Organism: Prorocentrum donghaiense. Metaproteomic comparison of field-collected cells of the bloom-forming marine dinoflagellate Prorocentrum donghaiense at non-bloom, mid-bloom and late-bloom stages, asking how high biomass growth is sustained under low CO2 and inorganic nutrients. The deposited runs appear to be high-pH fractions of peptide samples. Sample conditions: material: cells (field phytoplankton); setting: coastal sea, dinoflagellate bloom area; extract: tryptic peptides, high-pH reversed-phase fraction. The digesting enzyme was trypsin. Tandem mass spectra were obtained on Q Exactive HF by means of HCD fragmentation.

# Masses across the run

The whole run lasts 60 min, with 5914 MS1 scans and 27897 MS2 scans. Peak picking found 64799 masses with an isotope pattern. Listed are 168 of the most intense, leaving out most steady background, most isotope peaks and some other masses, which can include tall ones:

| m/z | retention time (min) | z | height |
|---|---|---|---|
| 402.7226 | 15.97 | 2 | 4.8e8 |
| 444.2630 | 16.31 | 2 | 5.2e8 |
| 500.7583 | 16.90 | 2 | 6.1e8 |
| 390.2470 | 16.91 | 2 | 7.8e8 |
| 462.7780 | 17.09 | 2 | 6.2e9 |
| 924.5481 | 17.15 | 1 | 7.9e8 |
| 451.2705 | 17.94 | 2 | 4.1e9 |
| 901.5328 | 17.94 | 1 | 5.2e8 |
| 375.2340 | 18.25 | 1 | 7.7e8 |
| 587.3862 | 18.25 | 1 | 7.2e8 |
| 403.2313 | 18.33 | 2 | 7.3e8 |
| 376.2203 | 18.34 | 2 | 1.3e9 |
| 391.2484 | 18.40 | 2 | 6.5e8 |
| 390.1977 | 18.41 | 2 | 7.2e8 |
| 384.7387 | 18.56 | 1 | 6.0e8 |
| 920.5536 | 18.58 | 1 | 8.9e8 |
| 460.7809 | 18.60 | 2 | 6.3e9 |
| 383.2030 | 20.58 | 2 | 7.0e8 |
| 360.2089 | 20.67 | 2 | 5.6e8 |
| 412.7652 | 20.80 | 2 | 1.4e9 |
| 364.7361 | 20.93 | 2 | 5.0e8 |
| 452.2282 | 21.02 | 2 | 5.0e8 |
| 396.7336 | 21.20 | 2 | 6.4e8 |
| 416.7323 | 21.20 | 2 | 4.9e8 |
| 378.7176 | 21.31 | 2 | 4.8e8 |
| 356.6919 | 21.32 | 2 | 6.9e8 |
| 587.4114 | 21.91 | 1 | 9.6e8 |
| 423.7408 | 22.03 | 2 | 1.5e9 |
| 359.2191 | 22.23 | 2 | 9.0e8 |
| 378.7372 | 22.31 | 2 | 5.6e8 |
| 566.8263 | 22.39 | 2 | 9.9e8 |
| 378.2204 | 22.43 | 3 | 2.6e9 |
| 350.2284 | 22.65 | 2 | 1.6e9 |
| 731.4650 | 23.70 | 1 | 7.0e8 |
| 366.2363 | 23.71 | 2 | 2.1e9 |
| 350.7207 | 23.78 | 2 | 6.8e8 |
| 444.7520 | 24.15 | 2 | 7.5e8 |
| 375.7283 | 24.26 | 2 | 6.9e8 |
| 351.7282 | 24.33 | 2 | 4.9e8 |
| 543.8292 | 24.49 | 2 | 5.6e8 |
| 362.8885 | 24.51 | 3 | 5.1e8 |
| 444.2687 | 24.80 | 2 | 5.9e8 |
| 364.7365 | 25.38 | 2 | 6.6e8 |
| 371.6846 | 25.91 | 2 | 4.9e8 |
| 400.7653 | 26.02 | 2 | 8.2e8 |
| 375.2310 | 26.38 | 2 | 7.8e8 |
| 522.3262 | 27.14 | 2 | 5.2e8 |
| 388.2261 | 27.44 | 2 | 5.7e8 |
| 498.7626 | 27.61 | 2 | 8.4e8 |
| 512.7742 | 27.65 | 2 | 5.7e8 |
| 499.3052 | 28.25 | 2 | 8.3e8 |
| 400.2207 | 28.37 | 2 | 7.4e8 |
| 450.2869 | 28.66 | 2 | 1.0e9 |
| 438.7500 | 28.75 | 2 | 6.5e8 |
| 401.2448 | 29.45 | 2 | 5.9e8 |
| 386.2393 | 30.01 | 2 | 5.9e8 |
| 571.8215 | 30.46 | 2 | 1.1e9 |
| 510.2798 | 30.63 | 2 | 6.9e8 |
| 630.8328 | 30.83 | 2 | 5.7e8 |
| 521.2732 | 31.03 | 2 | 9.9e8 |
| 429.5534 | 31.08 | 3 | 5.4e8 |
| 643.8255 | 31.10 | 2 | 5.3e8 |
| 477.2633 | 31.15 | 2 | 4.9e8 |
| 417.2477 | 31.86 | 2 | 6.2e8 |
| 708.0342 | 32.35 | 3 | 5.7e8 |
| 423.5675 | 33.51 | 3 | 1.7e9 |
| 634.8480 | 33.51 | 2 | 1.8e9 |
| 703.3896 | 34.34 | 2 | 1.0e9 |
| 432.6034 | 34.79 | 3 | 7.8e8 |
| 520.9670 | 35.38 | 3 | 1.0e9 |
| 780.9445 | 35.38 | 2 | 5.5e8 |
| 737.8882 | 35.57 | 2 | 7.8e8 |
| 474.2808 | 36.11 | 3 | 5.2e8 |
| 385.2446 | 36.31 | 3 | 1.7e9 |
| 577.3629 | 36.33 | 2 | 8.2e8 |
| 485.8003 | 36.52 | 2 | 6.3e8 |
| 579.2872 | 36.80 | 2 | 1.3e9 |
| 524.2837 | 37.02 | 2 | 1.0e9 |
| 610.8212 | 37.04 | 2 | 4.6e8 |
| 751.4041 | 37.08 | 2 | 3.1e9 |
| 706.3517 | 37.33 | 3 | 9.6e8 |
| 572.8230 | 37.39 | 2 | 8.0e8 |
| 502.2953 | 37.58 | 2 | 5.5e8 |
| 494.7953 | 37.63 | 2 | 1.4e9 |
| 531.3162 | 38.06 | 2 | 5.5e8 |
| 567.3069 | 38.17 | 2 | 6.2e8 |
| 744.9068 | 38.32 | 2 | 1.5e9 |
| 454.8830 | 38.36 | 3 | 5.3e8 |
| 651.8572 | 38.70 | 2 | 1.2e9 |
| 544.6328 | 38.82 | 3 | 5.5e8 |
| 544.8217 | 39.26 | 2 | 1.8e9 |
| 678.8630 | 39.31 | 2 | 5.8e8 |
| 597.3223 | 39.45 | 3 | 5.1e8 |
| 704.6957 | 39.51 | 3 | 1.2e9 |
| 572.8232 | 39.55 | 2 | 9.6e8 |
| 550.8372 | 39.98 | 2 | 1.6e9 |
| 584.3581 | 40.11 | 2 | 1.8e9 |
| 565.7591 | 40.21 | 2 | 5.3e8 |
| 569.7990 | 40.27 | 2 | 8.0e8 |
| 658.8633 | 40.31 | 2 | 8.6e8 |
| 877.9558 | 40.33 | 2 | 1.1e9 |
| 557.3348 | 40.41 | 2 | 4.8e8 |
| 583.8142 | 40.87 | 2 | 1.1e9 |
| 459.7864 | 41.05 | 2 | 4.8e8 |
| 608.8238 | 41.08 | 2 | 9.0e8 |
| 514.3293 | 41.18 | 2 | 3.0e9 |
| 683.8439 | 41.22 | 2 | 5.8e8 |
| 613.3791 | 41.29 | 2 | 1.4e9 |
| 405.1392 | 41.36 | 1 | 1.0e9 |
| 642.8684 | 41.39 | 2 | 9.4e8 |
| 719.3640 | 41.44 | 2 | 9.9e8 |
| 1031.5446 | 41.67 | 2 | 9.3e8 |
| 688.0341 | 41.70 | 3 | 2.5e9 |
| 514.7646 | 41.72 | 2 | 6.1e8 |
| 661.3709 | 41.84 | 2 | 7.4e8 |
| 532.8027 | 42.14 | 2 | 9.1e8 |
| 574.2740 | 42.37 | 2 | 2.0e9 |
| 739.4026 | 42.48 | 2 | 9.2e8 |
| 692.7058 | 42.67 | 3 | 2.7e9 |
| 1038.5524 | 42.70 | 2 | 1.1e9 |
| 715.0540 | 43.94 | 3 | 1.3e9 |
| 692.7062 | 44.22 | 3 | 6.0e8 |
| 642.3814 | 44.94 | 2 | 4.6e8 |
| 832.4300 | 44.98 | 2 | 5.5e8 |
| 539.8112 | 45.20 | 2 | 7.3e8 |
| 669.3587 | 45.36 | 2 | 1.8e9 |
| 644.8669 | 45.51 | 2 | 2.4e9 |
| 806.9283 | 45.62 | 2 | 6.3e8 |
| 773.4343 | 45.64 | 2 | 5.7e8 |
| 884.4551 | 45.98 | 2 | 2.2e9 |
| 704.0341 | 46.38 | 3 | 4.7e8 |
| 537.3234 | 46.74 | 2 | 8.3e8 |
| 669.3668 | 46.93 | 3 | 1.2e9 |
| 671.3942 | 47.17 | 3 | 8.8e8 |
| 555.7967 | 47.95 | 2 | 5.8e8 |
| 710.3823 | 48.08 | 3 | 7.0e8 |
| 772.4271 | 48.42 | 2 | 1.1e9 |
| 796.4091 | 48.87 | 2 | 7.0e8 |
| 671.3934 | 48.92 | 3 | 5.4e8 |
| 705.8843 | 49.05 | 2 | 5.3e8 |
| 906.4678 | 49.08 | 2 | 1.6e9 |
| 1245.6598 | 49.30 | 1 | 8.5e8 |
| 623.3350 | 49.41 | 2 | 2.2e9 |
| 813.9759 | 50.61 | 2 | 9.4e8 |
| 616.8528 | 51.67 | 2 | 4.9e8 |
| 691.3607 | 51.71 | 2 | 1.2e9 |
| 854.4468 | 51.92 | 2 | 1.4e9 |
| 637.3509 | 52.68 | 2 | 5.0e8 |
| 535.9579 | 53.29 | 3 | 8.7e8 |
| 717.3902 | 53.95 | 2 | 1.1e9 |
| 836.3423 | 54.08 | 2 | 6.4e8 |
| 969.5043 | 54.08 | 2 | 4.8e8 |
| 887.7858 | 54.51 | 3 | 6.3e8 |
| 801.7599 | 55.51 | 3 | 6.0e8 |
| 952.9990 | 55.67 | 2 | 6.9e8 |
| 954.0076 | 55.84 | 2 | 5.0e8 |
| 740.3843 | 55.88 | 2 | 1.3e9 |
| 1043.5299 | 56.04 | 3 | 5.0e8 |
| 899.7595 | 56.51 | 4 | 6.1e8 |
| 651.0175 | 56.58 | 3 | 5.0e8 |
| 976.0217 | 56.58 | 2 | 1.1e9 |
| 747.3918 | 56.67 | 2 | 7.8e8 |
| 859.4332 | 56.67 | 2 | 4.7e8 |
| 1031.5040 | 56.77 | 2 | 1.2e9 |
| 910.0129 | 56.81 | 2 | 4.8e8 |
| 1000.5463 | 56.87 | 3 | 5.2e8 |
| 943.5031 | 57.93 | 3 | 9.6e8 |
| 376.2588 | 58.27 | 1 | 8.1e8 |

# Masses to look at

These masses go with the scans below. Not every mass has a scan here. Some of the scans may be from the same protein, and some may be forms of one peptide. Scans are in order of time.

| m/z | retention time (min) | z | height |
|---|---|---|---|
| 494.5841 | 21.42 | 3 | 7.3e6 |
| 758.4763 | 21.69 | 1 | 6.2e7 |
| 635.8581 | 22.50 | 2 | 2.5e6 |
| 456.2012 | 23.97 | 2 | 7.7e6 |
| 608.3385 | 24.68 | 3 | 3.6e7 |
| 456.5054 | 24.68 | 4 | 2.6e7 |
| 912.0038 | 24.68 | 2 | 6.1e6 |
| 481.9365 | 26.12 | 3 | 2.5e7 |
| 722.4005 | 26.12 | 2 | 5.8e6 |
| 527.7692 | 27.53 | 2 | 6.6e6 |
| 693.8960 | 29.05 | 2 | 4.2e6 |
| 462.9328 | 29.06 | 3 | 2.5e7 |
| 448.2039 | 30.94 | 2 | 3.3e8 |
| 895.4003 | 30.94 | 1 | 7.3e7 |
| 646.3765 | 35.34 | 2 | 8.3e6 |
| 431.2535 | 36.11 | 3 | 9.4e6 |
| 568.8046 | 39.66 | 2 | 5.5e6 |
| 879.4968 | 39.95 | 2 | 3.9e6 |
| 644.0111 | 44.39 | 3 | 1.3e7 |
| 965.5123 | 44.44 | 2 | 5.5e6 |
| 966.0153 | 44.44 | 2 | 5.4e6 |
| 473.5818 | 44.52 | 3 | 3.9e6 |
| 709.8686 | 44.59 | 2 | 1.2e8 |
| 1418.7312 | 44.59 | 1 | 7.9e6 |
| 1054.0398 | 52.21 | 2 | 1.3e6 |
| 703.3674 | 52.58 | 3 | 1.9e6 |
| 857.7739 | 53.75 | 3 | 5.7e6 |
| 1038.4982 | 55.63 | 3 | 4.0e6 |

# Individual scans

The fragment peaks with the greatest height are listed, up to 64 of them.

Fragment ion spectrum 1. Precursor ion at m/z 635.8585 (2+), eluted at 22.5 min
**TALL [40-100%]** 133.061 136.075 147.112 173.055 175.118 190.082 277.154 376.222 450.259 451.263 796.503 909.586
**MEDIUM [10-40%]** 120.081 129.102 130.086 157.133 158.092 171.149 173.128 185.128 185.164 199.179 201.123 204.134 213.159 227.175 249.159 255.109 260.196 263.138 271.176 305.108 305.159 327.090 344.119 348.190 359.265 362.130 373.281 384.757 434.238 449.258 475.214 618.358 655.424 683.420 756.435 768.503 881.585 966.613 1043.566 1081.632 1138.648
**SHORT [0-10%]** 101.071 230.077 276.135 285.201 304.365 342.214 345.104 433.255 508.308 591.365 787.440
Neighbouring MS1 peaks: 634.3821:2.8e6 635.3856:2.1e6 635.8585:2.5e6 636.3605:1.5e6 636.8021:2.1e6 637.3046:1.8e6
Fragment annotation: y1 at 133.061; y2-NH3 at 173.055; y2 at 190.082; int(GDG) at 230.077; b2 at 285.201; y3 at 305.108; b6++ at 342.214; y4-H2O at 344.119; y4-NH3 at 345.104; y4 at 362.130; y5 at 475.214; a6 at 655.424; b6 at 683.420; a7 at 768.503; b7 at 796.503; b8 at 909.586; b9 at 966.613; b10 at 1081.632; b11 at 1138.648
Proposed peptide: RKPSTILIGDGN
Estimated probability: 99%
From: DUF1015 domain-containing protein (PCOR1329_LOCUS25043, A0ABN9S343, Prorocentrum cordatum)

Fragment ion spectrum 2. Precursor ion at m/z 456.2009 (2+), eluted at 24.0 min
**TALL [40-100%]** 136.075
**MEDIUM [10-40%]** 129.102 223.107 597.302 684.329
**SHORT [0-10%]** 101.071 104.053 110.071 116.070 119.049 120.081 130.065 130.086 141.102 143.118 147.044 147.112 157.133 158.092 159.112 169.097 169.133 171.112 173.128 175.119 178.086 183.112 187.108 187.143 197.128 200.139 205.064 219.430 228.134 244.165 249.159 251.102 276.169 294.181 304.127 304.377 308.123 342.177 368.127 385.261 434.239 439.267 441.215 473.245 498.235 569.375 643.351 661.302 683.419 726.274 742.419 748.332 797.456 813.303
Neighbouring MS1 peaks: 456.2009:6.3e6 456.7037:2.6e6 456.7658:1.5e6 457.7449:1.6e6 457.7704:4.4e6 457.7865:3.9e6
Fragment annotation: Imm-M at 104.053; Imm-F at 120.081; y1-H2O at 129.102; y1-NH3 at 130.086; Imm-Y at 136.075; y1 at 147.112; int(GM(+15.99)) at 205.064; a2 at 223.107; b2 at 251.102; y2-H2O at 276.169; y2 at 294.181; int(SYG) at 308.123; int(YGM(+15.99)) at 368.127; y4-CH4SO at 434.239; y3 at 441.215; y4 at 498.235; y5-CH4SO at 597.302; y5 at 661.302; y6-CH4SO at 684.329; y6 at 748.332
Proposed peptide: YSYGM(+15.99)FK
Estimated probability: 99%
From: Alpha-1,4 glucan phosphorylase (PCOR1329_LOCUS20764, A0ABN9RHF7, Prorocentrum cordatum)

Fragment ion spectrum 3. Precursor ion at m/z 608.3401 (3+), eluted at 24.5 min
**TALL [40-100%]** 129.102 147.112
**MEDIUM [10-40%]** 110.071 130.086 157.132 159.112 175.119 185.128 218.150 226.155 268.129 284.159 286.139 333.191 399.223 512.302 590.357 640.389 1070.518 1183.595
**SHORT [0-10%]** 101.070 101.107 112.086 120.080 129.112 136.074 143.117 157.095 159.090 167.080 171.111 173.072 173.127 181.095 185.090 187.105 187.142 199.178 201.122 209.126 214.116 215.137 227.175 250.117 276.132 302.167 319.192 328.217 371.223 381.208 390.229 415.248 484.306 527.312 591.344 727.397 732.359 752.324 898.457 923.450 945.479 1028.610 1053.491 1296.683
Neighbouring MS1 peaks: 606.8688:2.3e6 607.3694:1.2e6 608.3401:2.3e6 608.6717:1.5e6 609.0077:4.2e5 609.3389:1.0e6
Fragment annotation: a1 at 101.107; Imm-H at 110.071; y1-H2O at 129.102; y1-NH3 at 130.086; y1 at 147.112; b3++ at 157.095; y4-NH3++ at 187.105; y2-NH3 at 201.122; b2-NH3 at 209.126; y2 at 218.150; b2 at 226.155; int(PST-H2O) at 268.129; int(PST) at 286.139; y3-NH3 at 302.167; y3 at 319.192; int(TIL) at 328.217; y4 at 390.229; int(PSTI) at 399.223; int(STIL) at 415.248; int(PSTIL) at 512.302; b5 at 527.312; y6 at 590.357; b6 at 640.389; y7 at 727.397; y9 at 898.457; y11-NH3 at 1053.491; y11 at 1070.518; y12 at 1183.595; y13 at 1296.683
Proposed peptide: KPSTILIGDGNHSLATAK
Estimated probability: 99%
From: DUF1015 domain-containing protein (PCOR1329_LOCUS25043, A0ABN9S343, Prorocentrum cordatum)

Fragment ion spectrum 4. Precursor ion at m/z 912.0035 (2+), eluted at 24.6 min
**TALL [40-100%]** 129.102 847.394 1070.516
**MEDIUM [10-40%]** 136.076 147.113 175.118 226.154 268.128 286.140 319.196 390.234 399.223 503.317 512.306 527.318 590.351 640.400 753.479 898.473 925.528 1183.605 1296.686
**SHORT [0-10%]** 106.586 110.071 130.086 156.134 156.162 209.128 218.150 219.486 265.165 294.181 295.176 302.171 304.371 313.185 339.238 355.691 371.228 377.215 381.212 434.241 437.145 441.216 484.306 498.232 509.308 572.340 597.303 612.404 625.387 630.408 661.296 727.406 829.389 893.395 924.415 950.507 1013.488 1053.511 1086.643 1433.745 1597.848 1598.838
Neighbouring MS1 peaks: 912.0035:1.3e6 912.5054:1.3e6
Same neutral mass as scan 3, in a different charge state and at about the same time. Shared peaks include scan 3's y3, y4, y6, y7, y9, y11, y12 and y13.
Fragment annotation: Imm-H at 110.071; y1-H2O at 129.102; y1-NH3 at 130.086; y1 at 147.113; b2-NH3 at 209.128; y2 at 218.150; b2 at 226.154; int(PST-H2O) at 268.128; int(PST) at 286.140; b3-H2O at 295.176; y3-NH3 at 302.171; b3 at 313.185; y3 at 319.196; y4 at 390.234; int(PSTI) at 399.223; y5 at 503.317; b5-H2O at 509.308; int(PSTIL) at 512.306; b5 at 527.318; y6-H2O at 572.340; y6 at 590.351; a6 at 612.404; int(PSTILI) at 625.387; b6 at 640.400; y7 at 727.406; b7 at 753.479; y9 at 898.473; b9 at 925.528; y10 at 1013.488; y11 at 1070.516; y12 at 1183.605; y13 at 1296.686; y16 at 1597.848; y16 isotope at 1598.838
Proposed peptide: KPSTILIGDGNHSLATAK
Estimated probability: 98%
From: DUF1015 domain-containing protein (PCOR1329_LOCUS25043, A0ABN9S343, Prorocentrum cordatum)

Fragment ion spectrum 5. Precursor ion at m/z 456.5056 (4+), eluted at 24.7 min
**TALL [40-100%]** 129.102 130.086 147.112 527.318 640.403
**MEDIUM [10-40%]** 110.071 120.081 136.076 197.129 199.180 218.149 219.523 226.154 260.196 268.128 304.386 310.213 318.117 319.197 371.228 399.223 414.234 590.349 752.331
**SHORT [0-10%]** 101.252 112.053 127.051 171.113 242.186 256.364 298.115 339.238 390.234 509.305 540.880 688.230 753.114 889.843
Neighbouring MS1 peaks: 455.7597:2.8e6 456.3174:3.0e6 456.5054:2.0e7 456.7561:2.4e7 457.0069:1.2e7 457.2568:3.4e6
Same neutral mass as scan 4, in a different charge state and at about the same time. Recurring here: that scan's b2, b5, b6, y1, y2, y3, y4 and y6.
Fragment annotation: Imm-H at 110.071; y1-H2O at 129.102; y1-NH3 at 130.086; y1 at 147.112; int(IG) at 171.113; y2 at 218.149; b2 at 226.154; y3 at 319.197; y4 at 390.234; int(PSTI) at 399.223; b4 at 414.234; b5-H2O at 509.305; b5 at 527.318; y6 at 590.349; b6 at 640.403
Proposed peptide: KPSTILIGDGNHSLATAK
Estimated probability: 99%
From: DUF1015 domain-containing protein (PCOR1329_LOCUS25043, A0ABN9S343, Prorocentrum cordatum)

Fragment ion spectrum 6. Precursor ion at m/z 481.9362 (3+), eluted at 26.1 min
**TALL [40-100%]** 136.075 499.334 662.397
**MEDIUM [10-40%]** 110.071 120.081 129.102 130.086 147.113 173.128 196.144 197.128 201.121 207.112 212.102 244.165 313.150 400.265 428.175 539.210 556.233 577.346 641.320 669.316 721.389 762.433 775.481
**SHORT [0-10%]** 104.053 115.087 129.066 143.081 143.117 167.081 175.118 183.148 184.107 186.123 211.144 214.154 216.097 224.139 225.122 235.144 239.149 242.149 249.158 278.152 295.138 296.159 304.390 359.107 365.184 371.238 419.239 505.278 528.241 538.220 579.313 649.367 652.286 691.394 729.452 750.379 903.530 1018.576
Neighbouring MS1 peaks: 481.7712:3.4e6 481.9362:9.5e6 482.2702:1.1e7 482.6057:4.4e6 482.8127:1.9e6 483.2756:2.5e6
Fragment annotation: int(GA) at 129.066; y1-H2O at 129.102; y1-NH3 at 130.086; Imm-Y at 136.075; y1 at 147.113; a2 at 183.148; int(PN-CO) at 184.107; b2 at 211.144; int(PN) at 212.102; int(NT) at 216.097; int(GAL) at 242.149; y2 at 244.165; int(PNT-H2O) at 295.138; int(PNT) at 313.150; y3 at 400.265; int(YVR) at 419.239; int(PNTD) at 428.175; y4 at 499.334; int(PNTDGA) at 556.233; a7 at 641.320; y5 at 662.397; b7 at 669.316; y6 at 775.481
Proposed peptide: LPNTDGALYVRPK
Estimated probability: 99%
From: Uncharacterized protein (PCOR1329_LOCUS48019, A0ABN9UFK2, Prorocentrum cordatum)

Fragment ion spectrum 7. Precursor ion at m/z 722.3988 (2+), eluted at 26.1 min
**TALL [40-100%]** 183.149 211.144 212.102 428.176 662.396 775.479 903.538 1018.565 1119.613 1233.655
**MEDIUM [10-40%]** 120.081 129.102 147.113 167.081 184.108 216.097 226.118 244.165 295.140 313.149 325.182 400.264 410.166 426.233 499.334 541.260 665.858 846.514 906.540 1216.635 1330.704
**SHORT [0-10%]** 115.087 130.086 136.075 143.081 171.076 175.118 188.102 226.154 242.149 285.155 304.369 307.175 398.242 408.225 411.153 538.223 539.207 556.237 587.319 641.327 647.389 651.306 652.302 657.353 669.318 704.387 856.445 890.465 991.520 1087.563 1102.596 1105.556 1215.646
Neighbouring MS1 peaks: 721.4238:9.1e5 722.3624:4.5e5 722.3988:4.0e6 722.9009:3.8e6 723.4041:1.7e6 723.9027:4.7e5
Same neutral mass as scan 6, in a different charge state and at about the same time. Recurring here: scan 6's b2, b7, y1, y2, y3, y4, y5 and y6.
Fragment annotation: y1-H2O at 129.102; y1-NH3 at 130.086; Imm-Y at 136.075; y1 at 147.113; a2 at 183.149; int(PN-CO) at 184.108; int(NT-CO) at 188.102; b2 at 211.144; int(PN) at 212.102; int(NT) at 216.097; y2-H2O at 226.154; int(GAL) at 242.149; y2 at 244.165; int(PNT-H2O) at 295.140; b3-H2O at 307.175; int(PNT) at 313.149; b3 at 325.182; y3 at 400.264; b4-H2O at 408.225; b4 at 426.233; int(PNTD) at 428.176; y4 at 499.334; b5 at 541.260; int(PNTDGA) at 556.237; a7 at 641.327; b7-H2O at 651.306; y5 at 662.396; y12++ at 665.858; b7 at 669.318; y6 at 775.479; y7 at 846.514; y8 at 903.538; y9 at 1018.565; y10 at 1119.613; y11-H2O at 1215.646; y11-NH3 at 1216.635; y11 at 1233.655; y12 at 1330.704
Proposed peptide: LPNTDGALYVRPK
Estimated probability: 99%
From: Uncharacterized protein (PCOR1329_LOCUS48019, A0ABN9UFK2, Prorocentrum cordatum)

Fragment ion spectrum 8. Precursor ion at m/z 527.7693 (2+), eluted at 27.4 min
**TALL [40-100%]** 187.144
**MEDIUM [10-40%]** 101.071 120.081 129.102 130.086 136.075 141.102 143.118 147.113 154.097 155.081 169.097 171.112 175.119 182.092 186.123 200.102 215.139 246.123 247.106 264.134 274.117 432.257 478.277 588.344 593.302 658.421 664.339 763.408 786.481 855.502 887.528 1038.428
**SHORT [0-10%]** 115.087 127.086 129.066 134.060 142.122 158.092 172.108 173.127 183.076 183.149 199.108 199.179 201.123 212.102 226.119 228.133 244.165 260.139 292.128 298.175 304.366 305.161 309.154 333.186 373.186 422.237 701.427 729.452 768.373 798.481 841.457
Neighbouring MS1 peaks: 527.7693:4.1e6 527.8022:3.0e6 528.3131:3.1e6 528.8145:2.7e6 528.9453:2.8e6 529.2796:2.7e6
Fragment annotation: a1 at 101.071; Imm-F at 120.081; Imm-Y at 136.075; y1-NH3 at 158.092; y1 at 175.119; a2 at 264.134; b2-H2O at 274.117; b2 at 292.128; y2-NH3 at 305.161; b3-H2O at 373.186; y4 at 478.277; y5 at 593.302; y6 at 664.339; y7 at 763.408
Proposed peptide: QYVADGVFR
Estimated probability: 99%
From: DUF1015 domain-containing protein (PCOR1329_LOCUS25043, A0ABN9S343, Prorocentrum cordatum)

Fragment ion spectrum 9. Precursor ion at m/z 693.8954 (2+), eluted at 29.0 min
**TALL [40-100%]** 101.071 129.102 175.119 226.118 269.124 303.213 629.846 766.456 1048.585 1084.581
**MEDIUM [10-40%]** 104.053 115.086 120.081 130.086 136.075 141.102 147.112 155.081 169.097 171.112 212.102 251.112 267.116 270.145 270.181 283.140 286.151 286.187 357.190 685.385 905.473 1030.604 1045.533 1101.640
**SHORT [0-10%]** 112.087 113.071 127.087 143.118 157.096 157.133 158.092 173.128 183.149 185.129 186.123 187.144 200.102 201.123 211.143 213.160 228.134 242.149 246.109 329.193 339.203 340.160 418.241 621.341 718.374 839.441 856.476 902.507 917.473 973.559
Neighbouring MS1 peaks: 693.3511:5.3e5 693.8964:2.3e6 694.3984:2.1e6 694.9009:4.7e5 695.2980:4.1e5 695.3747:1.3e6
Fragment annotation: Imm-R-NH3 at 112.087; Imm-F at 120.081; y1-H2O at 129.102; y1-NH3 at 130.086; y1 at 147.112; b2-NH3 at 269.124; b2 at 286.151; y2-NH3 at 286.187; y2 at 303.213; a3 at 329.193; b3-NH3 at 340.160; b3 at 357.190; y3 at 418.241; precursor-NH3++ at 685.385; b8-NH3 at 839.441; b8 at 856.476; y9 at 1030.604; b10 at 1084.581; y10 at 1101.640
Proposed peptide: ERAPAFLALDRK
Estimated probability: 99%
From: DUF1015 domain-containing protein (PCOR1329_LOCUS25043, A0ABN9S343, Prorocentrum cordatum)

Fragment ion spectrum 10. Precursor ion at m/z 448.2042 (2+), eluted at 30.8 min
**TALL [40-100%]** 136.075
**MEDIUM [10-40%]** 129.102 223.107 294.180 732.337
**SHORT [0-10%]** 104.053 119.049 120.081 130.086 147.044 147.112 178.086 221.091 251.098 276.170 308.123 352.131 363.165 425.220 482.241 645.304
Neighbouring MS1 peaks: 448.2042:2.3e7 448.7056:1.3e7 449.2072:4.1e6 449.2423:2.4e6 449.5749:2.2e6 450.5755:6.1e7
Against scan 2, this peptide measures about 15.99 Da lighter. The peaks in common include that scan's y1 and y2. Moved by the same mass: scan 2's y3 to 425.220, y4 to 482.241, y5 to 645.304, y6 to 732.337.
Fragment annotation: Imm-M at 104.053; Imm-F at 120.081; y1-H2O at 129.102; y1-NH3 at 130.086; Imm-Y at 136.075; y1 at 147.112; int(YG) at 221.091; a2 at 223.107; y2-H2O at 276.170; y2 at 294.180; int(SYG) at 308.123; int(YGM) at 352.131; y3 at 425.220; y4 at 482.241; y5 at 645.304; y6 at 732.337
Proposed peptide: YSYGMFK
Estimated probability: 99%
From: Alpha-1,4 glucan phosphorylase (PCOR1329_LOCUS20764, A0ABN9RHF7, Prorocentrum cordatum)

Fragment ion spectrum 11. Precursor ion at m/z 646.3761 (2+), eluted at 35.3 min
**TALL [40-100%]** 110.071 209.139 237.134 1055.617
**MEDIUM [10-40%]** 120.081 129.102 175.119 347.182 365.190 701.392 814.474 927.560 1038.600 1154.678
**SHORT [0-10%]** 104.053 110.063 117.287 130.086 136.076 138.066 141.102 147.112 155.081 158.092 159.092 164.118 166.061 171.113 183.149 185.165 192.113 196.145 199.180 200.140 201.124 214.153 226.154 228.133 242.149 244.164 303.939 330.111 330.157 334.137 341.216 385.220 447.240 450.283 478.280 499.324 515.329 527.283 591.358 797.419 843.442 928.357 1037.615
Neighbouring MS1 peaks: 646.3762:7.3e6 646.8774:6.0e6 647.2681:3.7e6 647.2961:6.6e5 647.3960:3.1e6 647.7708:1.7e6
Fragment annotation: Imm-H at 110.071; y1-NH3 at 158.092; int(IG) at 171.113; y1 at 175.119; int(VQ-CO) at 200.140; a2 at 209.139; int(QL-CO) at 214.153; int(VQ) at 228.133; b2 at 237.134; int(QL) at 242.149; int(VQL) at 341.216; b3-H2O at 347.182; b3 at 365.190; y3-NH3 at 385.220; a4 at 450.283; b4 at 478.280; y4 at 515.329; b5 at 591.358; y6 at 701.392; y7 at 814.474; y8 at 927.560; y9-H2O at 1037.615; y9-NH3 at 1038.600; y9 at 1055.617; y10 at 1154.678
Proposed peptide: HVQLIGEINLR
Estimated probability: 50%
Next best: HVQIIGEINLR (confidence 50%)
From: Alpha-1,4 glucan phosphorylase (PCOR1329_LOCUS20764, A0ABN9RHF7, Prorocentrum cordatum)

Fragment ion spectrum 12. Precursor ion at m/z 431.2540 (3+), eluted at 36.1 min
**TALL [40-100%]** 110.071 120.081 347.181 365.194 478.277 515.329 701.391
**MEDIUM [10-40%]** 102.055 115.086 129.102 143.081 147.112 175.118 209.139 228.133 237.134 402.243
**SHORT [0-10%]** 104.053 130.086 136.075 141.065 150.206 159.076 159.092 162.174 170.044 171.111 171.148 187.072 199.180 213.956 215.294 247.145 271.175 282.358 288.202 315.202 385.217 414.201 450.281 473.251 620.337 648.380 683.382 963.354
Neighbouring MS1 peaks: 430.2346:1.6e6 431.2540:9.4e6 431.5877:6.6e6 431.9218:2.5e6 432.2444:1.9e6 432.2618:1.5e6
Fragment annotation: Imm-E at 102.055; Imm-H at 110.071; int(GE-CO) at 159.076; int(IG) at 171.111; y1 at 175.118; int(GE) at 187.072; a2 at 209.139; int(VQ) at 228.133; b2 at 237.134; y2-NH3 at 271.175; y2 at 288.202; b3-H2O at 347.181; b3 at 365.194; y3-NH3 at 385.217; y3 at 402.243; int(GEIN) at 414.201; a4 at 450.281; b4 at 478.277; y4 at 515.329; b6 at 648.380; y6-H2O at 683.382; y6 at 701.391
Proposed peptide: HVQLIGEINLR
Estimated probability: 50%
Next best: HVQIIGEINLR (confidence 50%)
From: Alpha-1,4 glucan phosphorylase (PCOR1329_LOCUS20764, A0ABN9RHF7, Prorocentrum cordatum)

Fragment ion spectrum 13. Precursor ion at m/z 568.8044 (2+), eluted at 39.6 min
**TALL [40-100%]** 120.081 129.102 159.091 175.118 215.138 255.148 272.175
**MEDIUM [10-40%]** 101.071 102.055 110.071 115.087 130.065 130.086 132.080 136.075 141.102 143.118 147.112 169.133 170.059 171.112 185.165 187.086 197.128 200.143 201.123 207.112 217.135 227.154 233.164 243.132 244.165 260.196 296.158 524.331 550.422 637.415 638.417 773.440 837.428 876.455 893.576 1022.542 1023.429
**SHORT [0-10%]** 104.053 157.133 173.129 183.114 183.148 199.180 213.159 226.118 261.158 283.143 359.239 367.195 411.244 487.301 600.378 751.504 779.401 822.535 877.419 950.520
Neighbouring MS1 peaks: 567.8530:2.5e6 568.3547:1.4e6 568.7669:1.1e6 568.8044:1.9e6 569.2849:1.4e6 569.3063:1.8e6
Fragment annotation: Imm-M at 104.053; y1-H2O at 129.102; y1-NH3 at 130.086; y1 at 147.112; Imm-W at 159.091; y2 at 260.196; a2 at 272.175; y7-CH4SO at 773.440; y7 at 837.428; y8 at 950.520
Proposed peptide: WLTDM(+15.99)TLLK
Estimated probability: 99%
From: Alpha-1,4 glucan phosphorylase (PCOR1329_LOCUS20764, A0ABN9RHF7, Prorocentrum cordatum)

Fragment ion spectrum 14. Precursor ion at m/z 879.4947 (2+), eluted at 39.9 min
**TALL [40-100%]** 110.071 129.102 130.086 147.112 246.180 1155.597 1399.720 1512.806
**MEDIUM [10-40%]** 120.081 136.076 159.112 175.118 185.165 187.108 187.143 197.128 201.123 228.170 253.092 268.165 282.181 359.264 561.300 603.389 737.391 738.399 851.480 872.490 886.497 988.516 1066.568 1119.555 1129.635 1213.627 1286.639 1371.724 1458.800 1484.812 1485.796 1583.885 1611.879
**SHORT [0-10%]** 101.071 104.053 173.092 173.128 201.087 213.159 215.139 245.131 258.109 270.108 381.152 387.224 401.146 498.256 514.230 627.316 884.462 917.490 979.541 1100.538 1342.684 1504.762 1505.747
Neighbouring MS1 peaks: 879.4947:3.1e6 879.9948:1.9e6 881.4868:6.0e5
Fragment annotation: none made
Proposed peptide: unassigned

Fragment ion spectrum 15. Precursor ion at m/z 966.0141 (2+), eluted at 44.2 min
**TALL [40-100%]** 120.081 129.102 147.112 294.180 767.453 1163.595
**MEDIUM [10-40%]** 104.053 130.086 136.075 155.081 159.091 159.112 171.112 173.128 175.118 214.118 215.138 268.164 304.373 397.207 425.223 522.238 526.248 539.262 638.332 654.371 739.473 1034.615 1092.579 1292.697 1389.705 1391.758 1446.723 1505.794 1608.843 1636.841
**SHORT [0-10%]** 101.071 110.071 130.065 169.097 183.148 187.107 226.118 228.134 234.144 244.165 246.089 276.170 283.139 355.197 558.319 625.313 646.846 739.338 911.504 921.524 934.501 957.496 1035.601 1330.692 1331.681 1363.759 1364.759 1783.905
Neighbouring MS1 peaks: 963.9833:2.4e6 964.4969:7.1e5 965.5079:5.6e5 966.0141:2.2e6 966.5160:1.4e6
Fragment annotation: Imm-M at 104.053; Imm-F at 120.081; y1-H2O at 129.102; y1-NH3 at 130.086; y1 at 147.112; int(PG) at 155.081; int(LG) at 171.112; int(VN) at 214.118; int(NI) at 228.134; int(NM) at 246.089; int(IPG) at 268.164; y2-H2O at 276.170; y2 at 294.180; int(PGIE) at 397.207; y3 at 425.223; y4-NH3 at 522.238; int(PGIEE) at 526.248; y4 at 539.262; int(PGIEEV) at 625.313; y5 at 638.332; b12++ at 646.846; b6 at 654.371; b7 at 767.453; b9 at 921.524; b10 at 1034.615; y10 at 1163.595; b12 at 1292.697; a13 at 1363.759; a13 isotope at 1364.759; b13 at 1391.758; b14 at 1505.794; a15 at 1608.843; b15 at 1636.841; b16 at 1783.905
Proposed peptide: RLGVNNIPGIEEVNMFK as its M+1 isotope
Estimated probability: 99%
From: Nascent polypeptide-associated complex subunit beta (PCOR1329_LOCUS74879, A0ABN9XA52, Prorocentrum cordatum)

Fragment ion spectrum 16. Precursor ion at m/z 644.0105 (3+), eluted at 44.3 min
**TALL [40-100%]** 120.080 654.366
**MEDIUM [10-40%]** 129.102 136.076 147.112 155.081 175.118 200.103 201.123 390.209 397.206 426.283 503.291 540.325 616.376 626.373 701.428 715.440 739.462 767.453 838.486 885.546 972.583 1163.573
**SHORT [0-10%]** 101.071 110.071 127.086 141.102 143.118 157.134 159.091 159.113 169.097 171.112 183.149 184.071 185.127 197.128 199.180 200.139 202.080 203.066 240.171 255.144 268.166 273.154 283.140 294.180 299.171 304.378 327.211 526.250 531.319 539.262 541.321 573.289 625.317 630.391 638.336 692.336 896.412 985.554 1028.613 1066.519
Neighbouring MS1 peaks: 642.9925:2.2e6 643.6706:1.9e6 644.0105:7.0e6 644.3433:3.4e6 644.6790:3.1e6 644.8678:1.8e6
Fragment annotation: Imm-F at 120.080; b2-NH3++ at 127.086; y1-H2O at 129.102; y1 at 147.112; int(IPG) at 268.166; y2 at 294.180; b3 at 327.211; int(PGIE) at 397.206; b4 at 426.283; int(PGIEE) at 526.250; y4 at 539.262; b5 at 540.325; y10-H2O++ at 573.289; int(PGIEEV) at 625.317; a6 at 626.373; y5 at 638.336; b6 at 654.366; b7 at 767.453; y7 at 896.412; y9 at 1066.519; y10 at 1163.573
Proposed peptide: RLGVNNIPGIEEVNMFK
Estimated probability: 99%
From: Nascent polypeptide-associated complex subunit beta (PCOR1329_LOCUS74879, A0ABN9XA52, Prorocentrum cordatum)

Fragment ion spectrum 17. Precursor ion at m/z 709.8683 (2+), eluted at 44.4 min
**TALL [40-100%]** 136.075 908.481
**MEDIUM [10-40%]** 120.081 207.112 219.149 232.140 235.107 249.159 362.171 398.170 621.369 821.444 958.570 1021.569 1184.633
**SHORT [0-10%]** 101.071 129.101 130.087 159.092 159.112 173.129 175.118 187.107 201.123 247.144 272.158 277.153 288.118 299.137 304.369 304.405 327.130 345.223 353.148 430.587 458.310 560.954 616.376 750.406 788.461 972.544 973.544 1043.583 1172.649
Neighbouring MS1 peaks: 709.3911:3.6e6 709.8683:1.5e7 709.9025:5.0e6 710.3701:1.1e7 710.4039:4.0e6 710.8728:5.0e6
Fragment annotation: Imm-Y at 136.075; int(LS-CO) at 173.129; y1 at 175.118; int(LS) at 201.123; a2 at 207.112; y2 at 232.140; b2 at 235.107; int(YL-CO) at 249.159; int(LSA) at 272.158; int(YL) at 277.153; int(SAE) at 288.118; int(YY-CO) at 299.137; int(YY) at 327.130; y3 at 345.223; b3 at 398.170; y4 at 458.310; y5 at 621.369; y6 at 750.406; y7 at 821.444; y8 at 908.481; y9 at 1021.569; y10 at 1184.633
Proposed peptide: AYYLSAEYLIGR
Estimated probability: 99%
From: Alpha-1,4 glucan phosphorylase (PCOR1329_LOCUS20764, A0ABN9RHF7, Prorocentrum cordatum)

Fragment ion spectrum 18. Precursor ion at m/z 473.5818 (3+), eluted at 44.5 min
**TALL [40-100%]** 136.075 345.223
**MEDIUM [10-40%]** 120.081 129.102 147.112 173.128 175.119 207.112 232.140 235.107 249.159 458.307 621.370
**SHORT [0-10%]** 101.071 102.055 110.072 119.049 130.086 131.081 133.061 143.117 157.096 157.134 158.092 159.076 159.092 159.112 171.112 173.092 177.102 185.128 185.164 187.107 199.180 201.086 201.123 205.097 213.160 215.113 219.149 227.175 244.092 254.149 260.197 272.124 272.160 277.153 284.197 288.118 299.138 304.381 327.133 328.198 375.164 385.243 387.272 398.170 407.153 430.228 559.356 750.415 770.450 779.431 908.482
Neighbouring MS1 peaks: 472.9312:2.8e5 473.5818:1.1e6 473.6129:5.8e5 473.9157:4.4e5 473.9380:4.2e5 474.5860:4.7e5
Same neutral mass as scan 17, in a different charge state and at about the same time. Shared peaks include scan 17's b3, y1, y2, y3, y4, y5, y6 and y8.
Fragment annotation: Imm-E at 102.055; int(SA-CO) at 131.081; Imm-Y at 136.075; int(IG-CO) at 143.117; y1-NH3 at 158.092; int(SA) at 159.076; int(IG) at 171.112; int(AE-CO) at 173.092; int(LS-CO) at 173.128; y1 at 175.119; int(LI-CO) at 199.180; int(AE) at 201.086; int(LS) at 201.123; a2 at 207.112; y2-NH3 at 215.113; int(LI) at 227.175; y2 at 232.140; b2 at 235.107; int(YL-CO) at 249.159; int(LSA-H2O) at 254.149; int(LSA) at 272.160; int(YL) at 277.153; int(LIG) at 284.197; int(SAE) at 288.118; int(YY-CO) at 299.138; int(YY) at 327.133; y3-NH3 at 328.198; y3 at 345.223; b3 at 398.170; y4 at 458.307; y5 at 621.370; y6 at 750.415; y8 at 908.482
Proposed peptide: AYYLSAEYLIGR
Estimated probability: 99%
From: Alpha-1,4 glucan phosphorylase (PCOR1329_LOCUS20764, A0ABN9RHF7, Prorocentrum cordatum)

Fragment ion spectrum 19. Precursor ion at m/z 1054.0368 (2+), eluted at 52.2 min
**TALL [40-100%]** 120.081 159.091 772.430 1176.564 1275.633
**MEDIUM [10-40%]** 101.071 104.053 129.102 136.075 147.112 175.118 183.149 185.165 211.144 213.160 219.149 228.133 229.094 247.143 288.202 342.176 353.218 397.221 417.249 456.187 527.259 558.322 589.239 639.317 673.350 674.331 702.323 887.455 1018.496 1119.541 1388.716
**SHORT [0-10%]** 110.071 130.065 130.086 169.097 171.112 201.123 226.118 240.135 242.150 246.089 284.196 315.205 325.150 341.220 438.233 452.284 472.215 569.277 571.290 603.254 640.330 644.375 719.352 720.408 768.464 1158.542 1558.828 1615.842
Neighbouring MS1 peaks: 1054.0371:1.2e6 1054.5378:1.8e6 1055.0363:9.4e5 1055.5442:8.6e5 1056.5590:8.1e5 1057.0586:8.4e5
Fragment annotation: Imm-M at 104.053; Imm-F at 120.081; int(GL) at 171.112; y1 at 175.118; int(IV-CO) at 185.165; int(IV) at 213.160; a2 at 219.149; int(NI) at 228.133; int(NGG) at 229.094; int(MN) at 246.089; b2 at 247.143; int(GLI) at 284.196; y2 at 288.202; int(GGLI) at 341.220; int(NGGL) at 342.176; y3 at 417.249; b6-NH3 at 589.239; y5 at 644.375; b7-NH3 at 702.323; b7 at 719.352; y7 at 772.430; y8 at 887.455; y9 at 1018.496; y10 at 1119.541; y11 at 1176.564; y12 at 1275.633; y13 at 1388.716; y15 at 1558.828; y16 at 1615.842
Proposed peptide: FVMNGGLIVGTMDGANIEIR
Estimated probability: 99%
From: Alpha-1,4 glucan phosphorylase (PCOR1329_LOCUS20764, A0ABN9RHF7, Prorocentrum cordatum)

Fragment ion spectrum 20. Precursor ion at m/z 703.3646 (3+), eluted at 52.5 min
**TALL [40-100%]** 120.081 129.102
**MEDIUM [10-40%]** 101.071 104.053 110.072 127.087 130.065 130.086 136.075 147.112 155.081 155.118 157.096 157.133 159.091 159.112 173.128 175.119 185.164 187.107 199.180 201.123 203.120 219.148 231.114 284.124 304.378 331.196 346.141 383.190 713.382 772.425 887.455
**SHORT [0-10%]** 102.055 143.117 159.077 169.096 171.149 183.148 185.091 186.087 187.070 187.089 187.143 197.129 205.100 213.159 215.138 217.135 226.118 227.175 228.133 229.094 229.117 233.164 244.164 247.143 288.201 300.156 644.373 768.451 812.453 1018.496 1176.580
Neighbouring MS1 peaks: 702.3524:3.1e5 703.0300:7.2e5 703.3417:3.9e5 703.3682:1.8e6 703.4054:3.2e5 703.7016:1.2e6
Fragment annotation: Imm-E at 102.055; Imm-M at 104.053; Imm-F at 120.081; y1 at 175.119; a2 at 219.148; int(GGL) at 228.133; int(NGG) at 229.094; b2 at 247.143; y2 at 288.201; y5 at 644.373; y7 at 772.425; y8 at 887.455; y9 at 1018.496; y11 at 1176.580
Proposed peptide: FVMNGGLIVGTMDGANIEIR as its M+1 isotope
Estimated probability: 85%
Next best: FVMN(+0.98)GGLIVGTMDGANIEIR (confidence 5%)
From: Alpha-1,4 glucan phosphorylase (PCOR1329_LOCUS20764, A0ABN9RHF7, Prorocentrum cordatum)

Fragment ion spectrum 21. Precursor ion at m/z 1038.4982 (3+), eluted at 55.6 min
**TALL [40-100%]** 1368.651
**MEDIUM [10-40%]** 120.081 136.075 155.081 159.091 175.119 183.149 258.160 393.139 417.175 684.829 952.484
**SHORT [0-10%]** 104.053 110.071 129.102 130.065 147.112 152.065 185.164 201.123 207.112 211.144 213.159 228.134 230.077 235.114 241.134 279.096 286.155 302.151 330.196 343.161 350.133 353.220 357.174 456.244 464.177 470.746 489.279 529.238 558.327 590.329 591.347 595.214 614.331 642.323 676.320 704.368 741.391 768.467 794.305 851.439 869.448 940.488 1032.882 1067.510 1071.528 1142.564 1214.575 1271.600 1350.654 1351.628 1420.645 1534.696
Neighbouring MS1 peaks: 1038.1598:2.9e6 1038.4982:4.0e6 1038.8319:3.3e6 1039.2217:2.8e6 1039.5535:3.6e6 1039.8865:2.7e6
Fragment annotation: Imm-M at 104.053; Imm-F at 120.081; Imm-Y at 136.075; int(PG) at 155.081; Imm-W at 159.091; y1 at 175.119; int(PI-CO) at 183.149; int(IV-CO) at 185.164; int(SL) at 201.123; int(PI) at 211.144; int(IV) at 213.159; int(VQ) at 228.134; int(DN) at 230.077; a2 at 258.160; int(YD) at 279.096; b2 at 286.155; int(PGF) at 302.151; int(VGGE) at 343.161; int(AYD) at 350.133; int(GGEI) at 357.174; int(YDN) at 393.139; int(PGFD) at 417.175; int(AYDN) at 464.177; y4 at 489.279; b5 at 529.238; y5 at 590.329; a6 at 614.331; b6 at 642.323; y12-NH3++ at 676.320; y12++ at 684.829; y6 at 704.368; b7 at 741.391; y7 at 851.439; b8 at 869.448; b9 at 940.488; y8 at 952.484; y9 at 1067.510; b10 at 1071.528; b11 at 1142.564; y10 at 1214.575; y11 at 1271.600; y12-NH3 at 1351.628; y12 at 1368.651; b13 at 1420.645; b14 at 1534.696
Proposed peptide: WVGGEIVQAMAYDNPIPGFDTFNTNSLR as its M+1 isotope
Estimated probability: 98%
From: Alpha-1,4 glucan phosphorylase (PCOR1329_LOCUS20764, A0ABN9RHF7, Prorocentrum cordatum)

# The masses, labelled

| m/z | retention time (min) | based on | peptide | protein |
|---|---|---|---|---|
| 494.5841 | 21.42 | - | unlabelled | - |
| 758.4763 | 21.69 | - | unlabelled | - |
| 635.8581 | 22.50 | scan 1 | RKPSTILIGDGN | DUF1015 domain-containing protein (A0ABN9S343) |
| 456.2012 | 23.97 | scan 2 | YSYGM(+15.99)FK | Alpha-1,4 glucan phosphorylase (A0ABN9RHF7) |
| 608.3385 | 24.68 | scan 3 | KPSTILIGDGNHSLATAK | DUF1015 domain-containing protein (A0ABN9S343) |
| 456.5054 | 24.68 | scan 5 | KPSTILIGDGNHSLATAK | DUF1015 domain-containing protein (A0ABN9S343) |
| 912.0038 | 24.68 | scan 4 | KPSTILIGDGNHSLATAK | DUF1015 domain-containing protein (A0ABN9S343) |
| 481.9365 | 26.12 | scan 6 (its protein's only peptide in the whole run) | LPNTDGALYVRPK | Uncharacterized protein (A0ABN9UFK2) (rests on one peptide) |
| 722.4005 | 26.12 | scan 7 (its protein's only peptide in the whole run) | LPNTDGALYVRPK | Uncharacterized protein (A0ABN9UFK2) (rests on one peptide) |
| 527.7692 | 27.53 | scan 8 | QYVADGVFR | DUF1015 domain-containing protein (A0ABN9S343) |
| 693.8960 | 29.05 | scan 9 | ERAPAFLALDRK | DUF1015 domain-containing protein (A0ABN9S343) |
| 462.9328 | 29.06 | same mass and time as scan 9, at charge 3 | ERAPAFLALDRK | DUF1015 domain-containing protein (A0ABN9S343) |
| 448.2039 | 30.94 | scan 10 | YSYGMFK | Alpha-1,4 glucan phosphorylase (A0ABN9RHF7) |
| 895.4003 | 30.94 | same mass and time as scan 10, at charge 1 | YSYGMFK | Alpha-1,4 glucan phosphorylase (A0ABN9RHF7) |
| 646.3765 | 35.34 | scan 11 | HVQLIGEINLR (I or L uncertain) | Alpha-1,4 glucan phosphorylase (A0ABN9RHF7) |
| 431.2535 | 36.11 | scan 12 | HVQLIGEINLR (I or L uncertain) | Alpha-1,4 glucan phosphorylase (A0ABN9RHF7) |
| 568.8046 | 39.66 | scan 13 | WLTDM(+15.99)TLLK | Alpha-1,4 glucan phosphorylase (A0ABN9RHF7) |
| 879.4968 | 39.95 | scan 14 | unlabelled | - |
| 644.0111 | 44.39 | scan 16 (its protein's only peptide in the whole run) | RLGVNNIPGIEEVNMFK | Nascent polypeptide-associated complex subunit beta (A0ABN9XA52) (rests on one peptide) |
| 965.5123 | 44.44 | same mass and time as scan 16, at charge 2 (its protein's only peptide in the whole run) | RLGVNNIPGIEEVNMFK | Nascent polypeptide-associated complex subunit beta (A0ABN9XA52) (rests on one peptide) |
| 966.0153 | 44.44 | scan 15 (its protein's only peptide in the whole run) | RLGVNNIPGIEEVNMFK as its M+1 isotope | Nascent polypeptide-associated complex subunit beta (A0ABN9XA52) (rests on one peptide) |
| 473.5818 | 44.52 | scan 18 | AYYLSAEYLIGR | Alpha-1,4 glucan phosphorylase (A0ABN9RHF7) |
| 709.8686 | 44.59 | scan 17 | AYYLSAEYLIGR | Alpha-1,4 glucan phosphorylase (A0ABN9RHF7) |
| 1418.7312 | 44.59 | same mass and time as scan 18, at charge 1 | AYYLSAEYLIGR | Alpha-1,4 glucan phosphorylase (A0ABN9RHF7) |
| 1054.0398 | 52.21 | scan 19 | FVMNGGLIVGTMDGANIEIR | Alpha-1,4 glucan phosphorylase (A0ABN9RHF7) |
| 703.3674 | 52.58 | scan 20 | FVMNGGLIVGTMDGANIEIR as its M+1 isotope | Alpha-1,4 glucan phosphorylase (A0ABN9RHF7) |
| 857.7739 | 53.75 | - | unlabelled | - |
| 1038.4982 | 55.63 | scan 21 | WVGGEIVQAMAYDNPIPGFDTFNTNSLR as its M+1 isotope | Alpha-1,4 glucan phosphorylase (A0ABN9RHF7) |

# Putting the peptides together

- Scans 1, 3, 4, 5, 8 and 9: 4 peptides of DUF1015 domain-containing protein (PCOR1329_LOCUS25043, A0ABN9S343, Prorocentrum cordatum). These scans cover residues 98-118 and 245-263 of its 442 residues.
- Scans 2, 10, 11, 12, 13, 17, 18, 19, 20 and 21: 6 peptides of Alpha-1,4 glucan phosphorylase (PCOR1329_LOCUS20764, A0ABN9RHF7, Prorocentrum cordatum). These scans cover residues 104-115, 183-189, 242-269, 419-429, 511-519 and 684-703 of its 854 residues.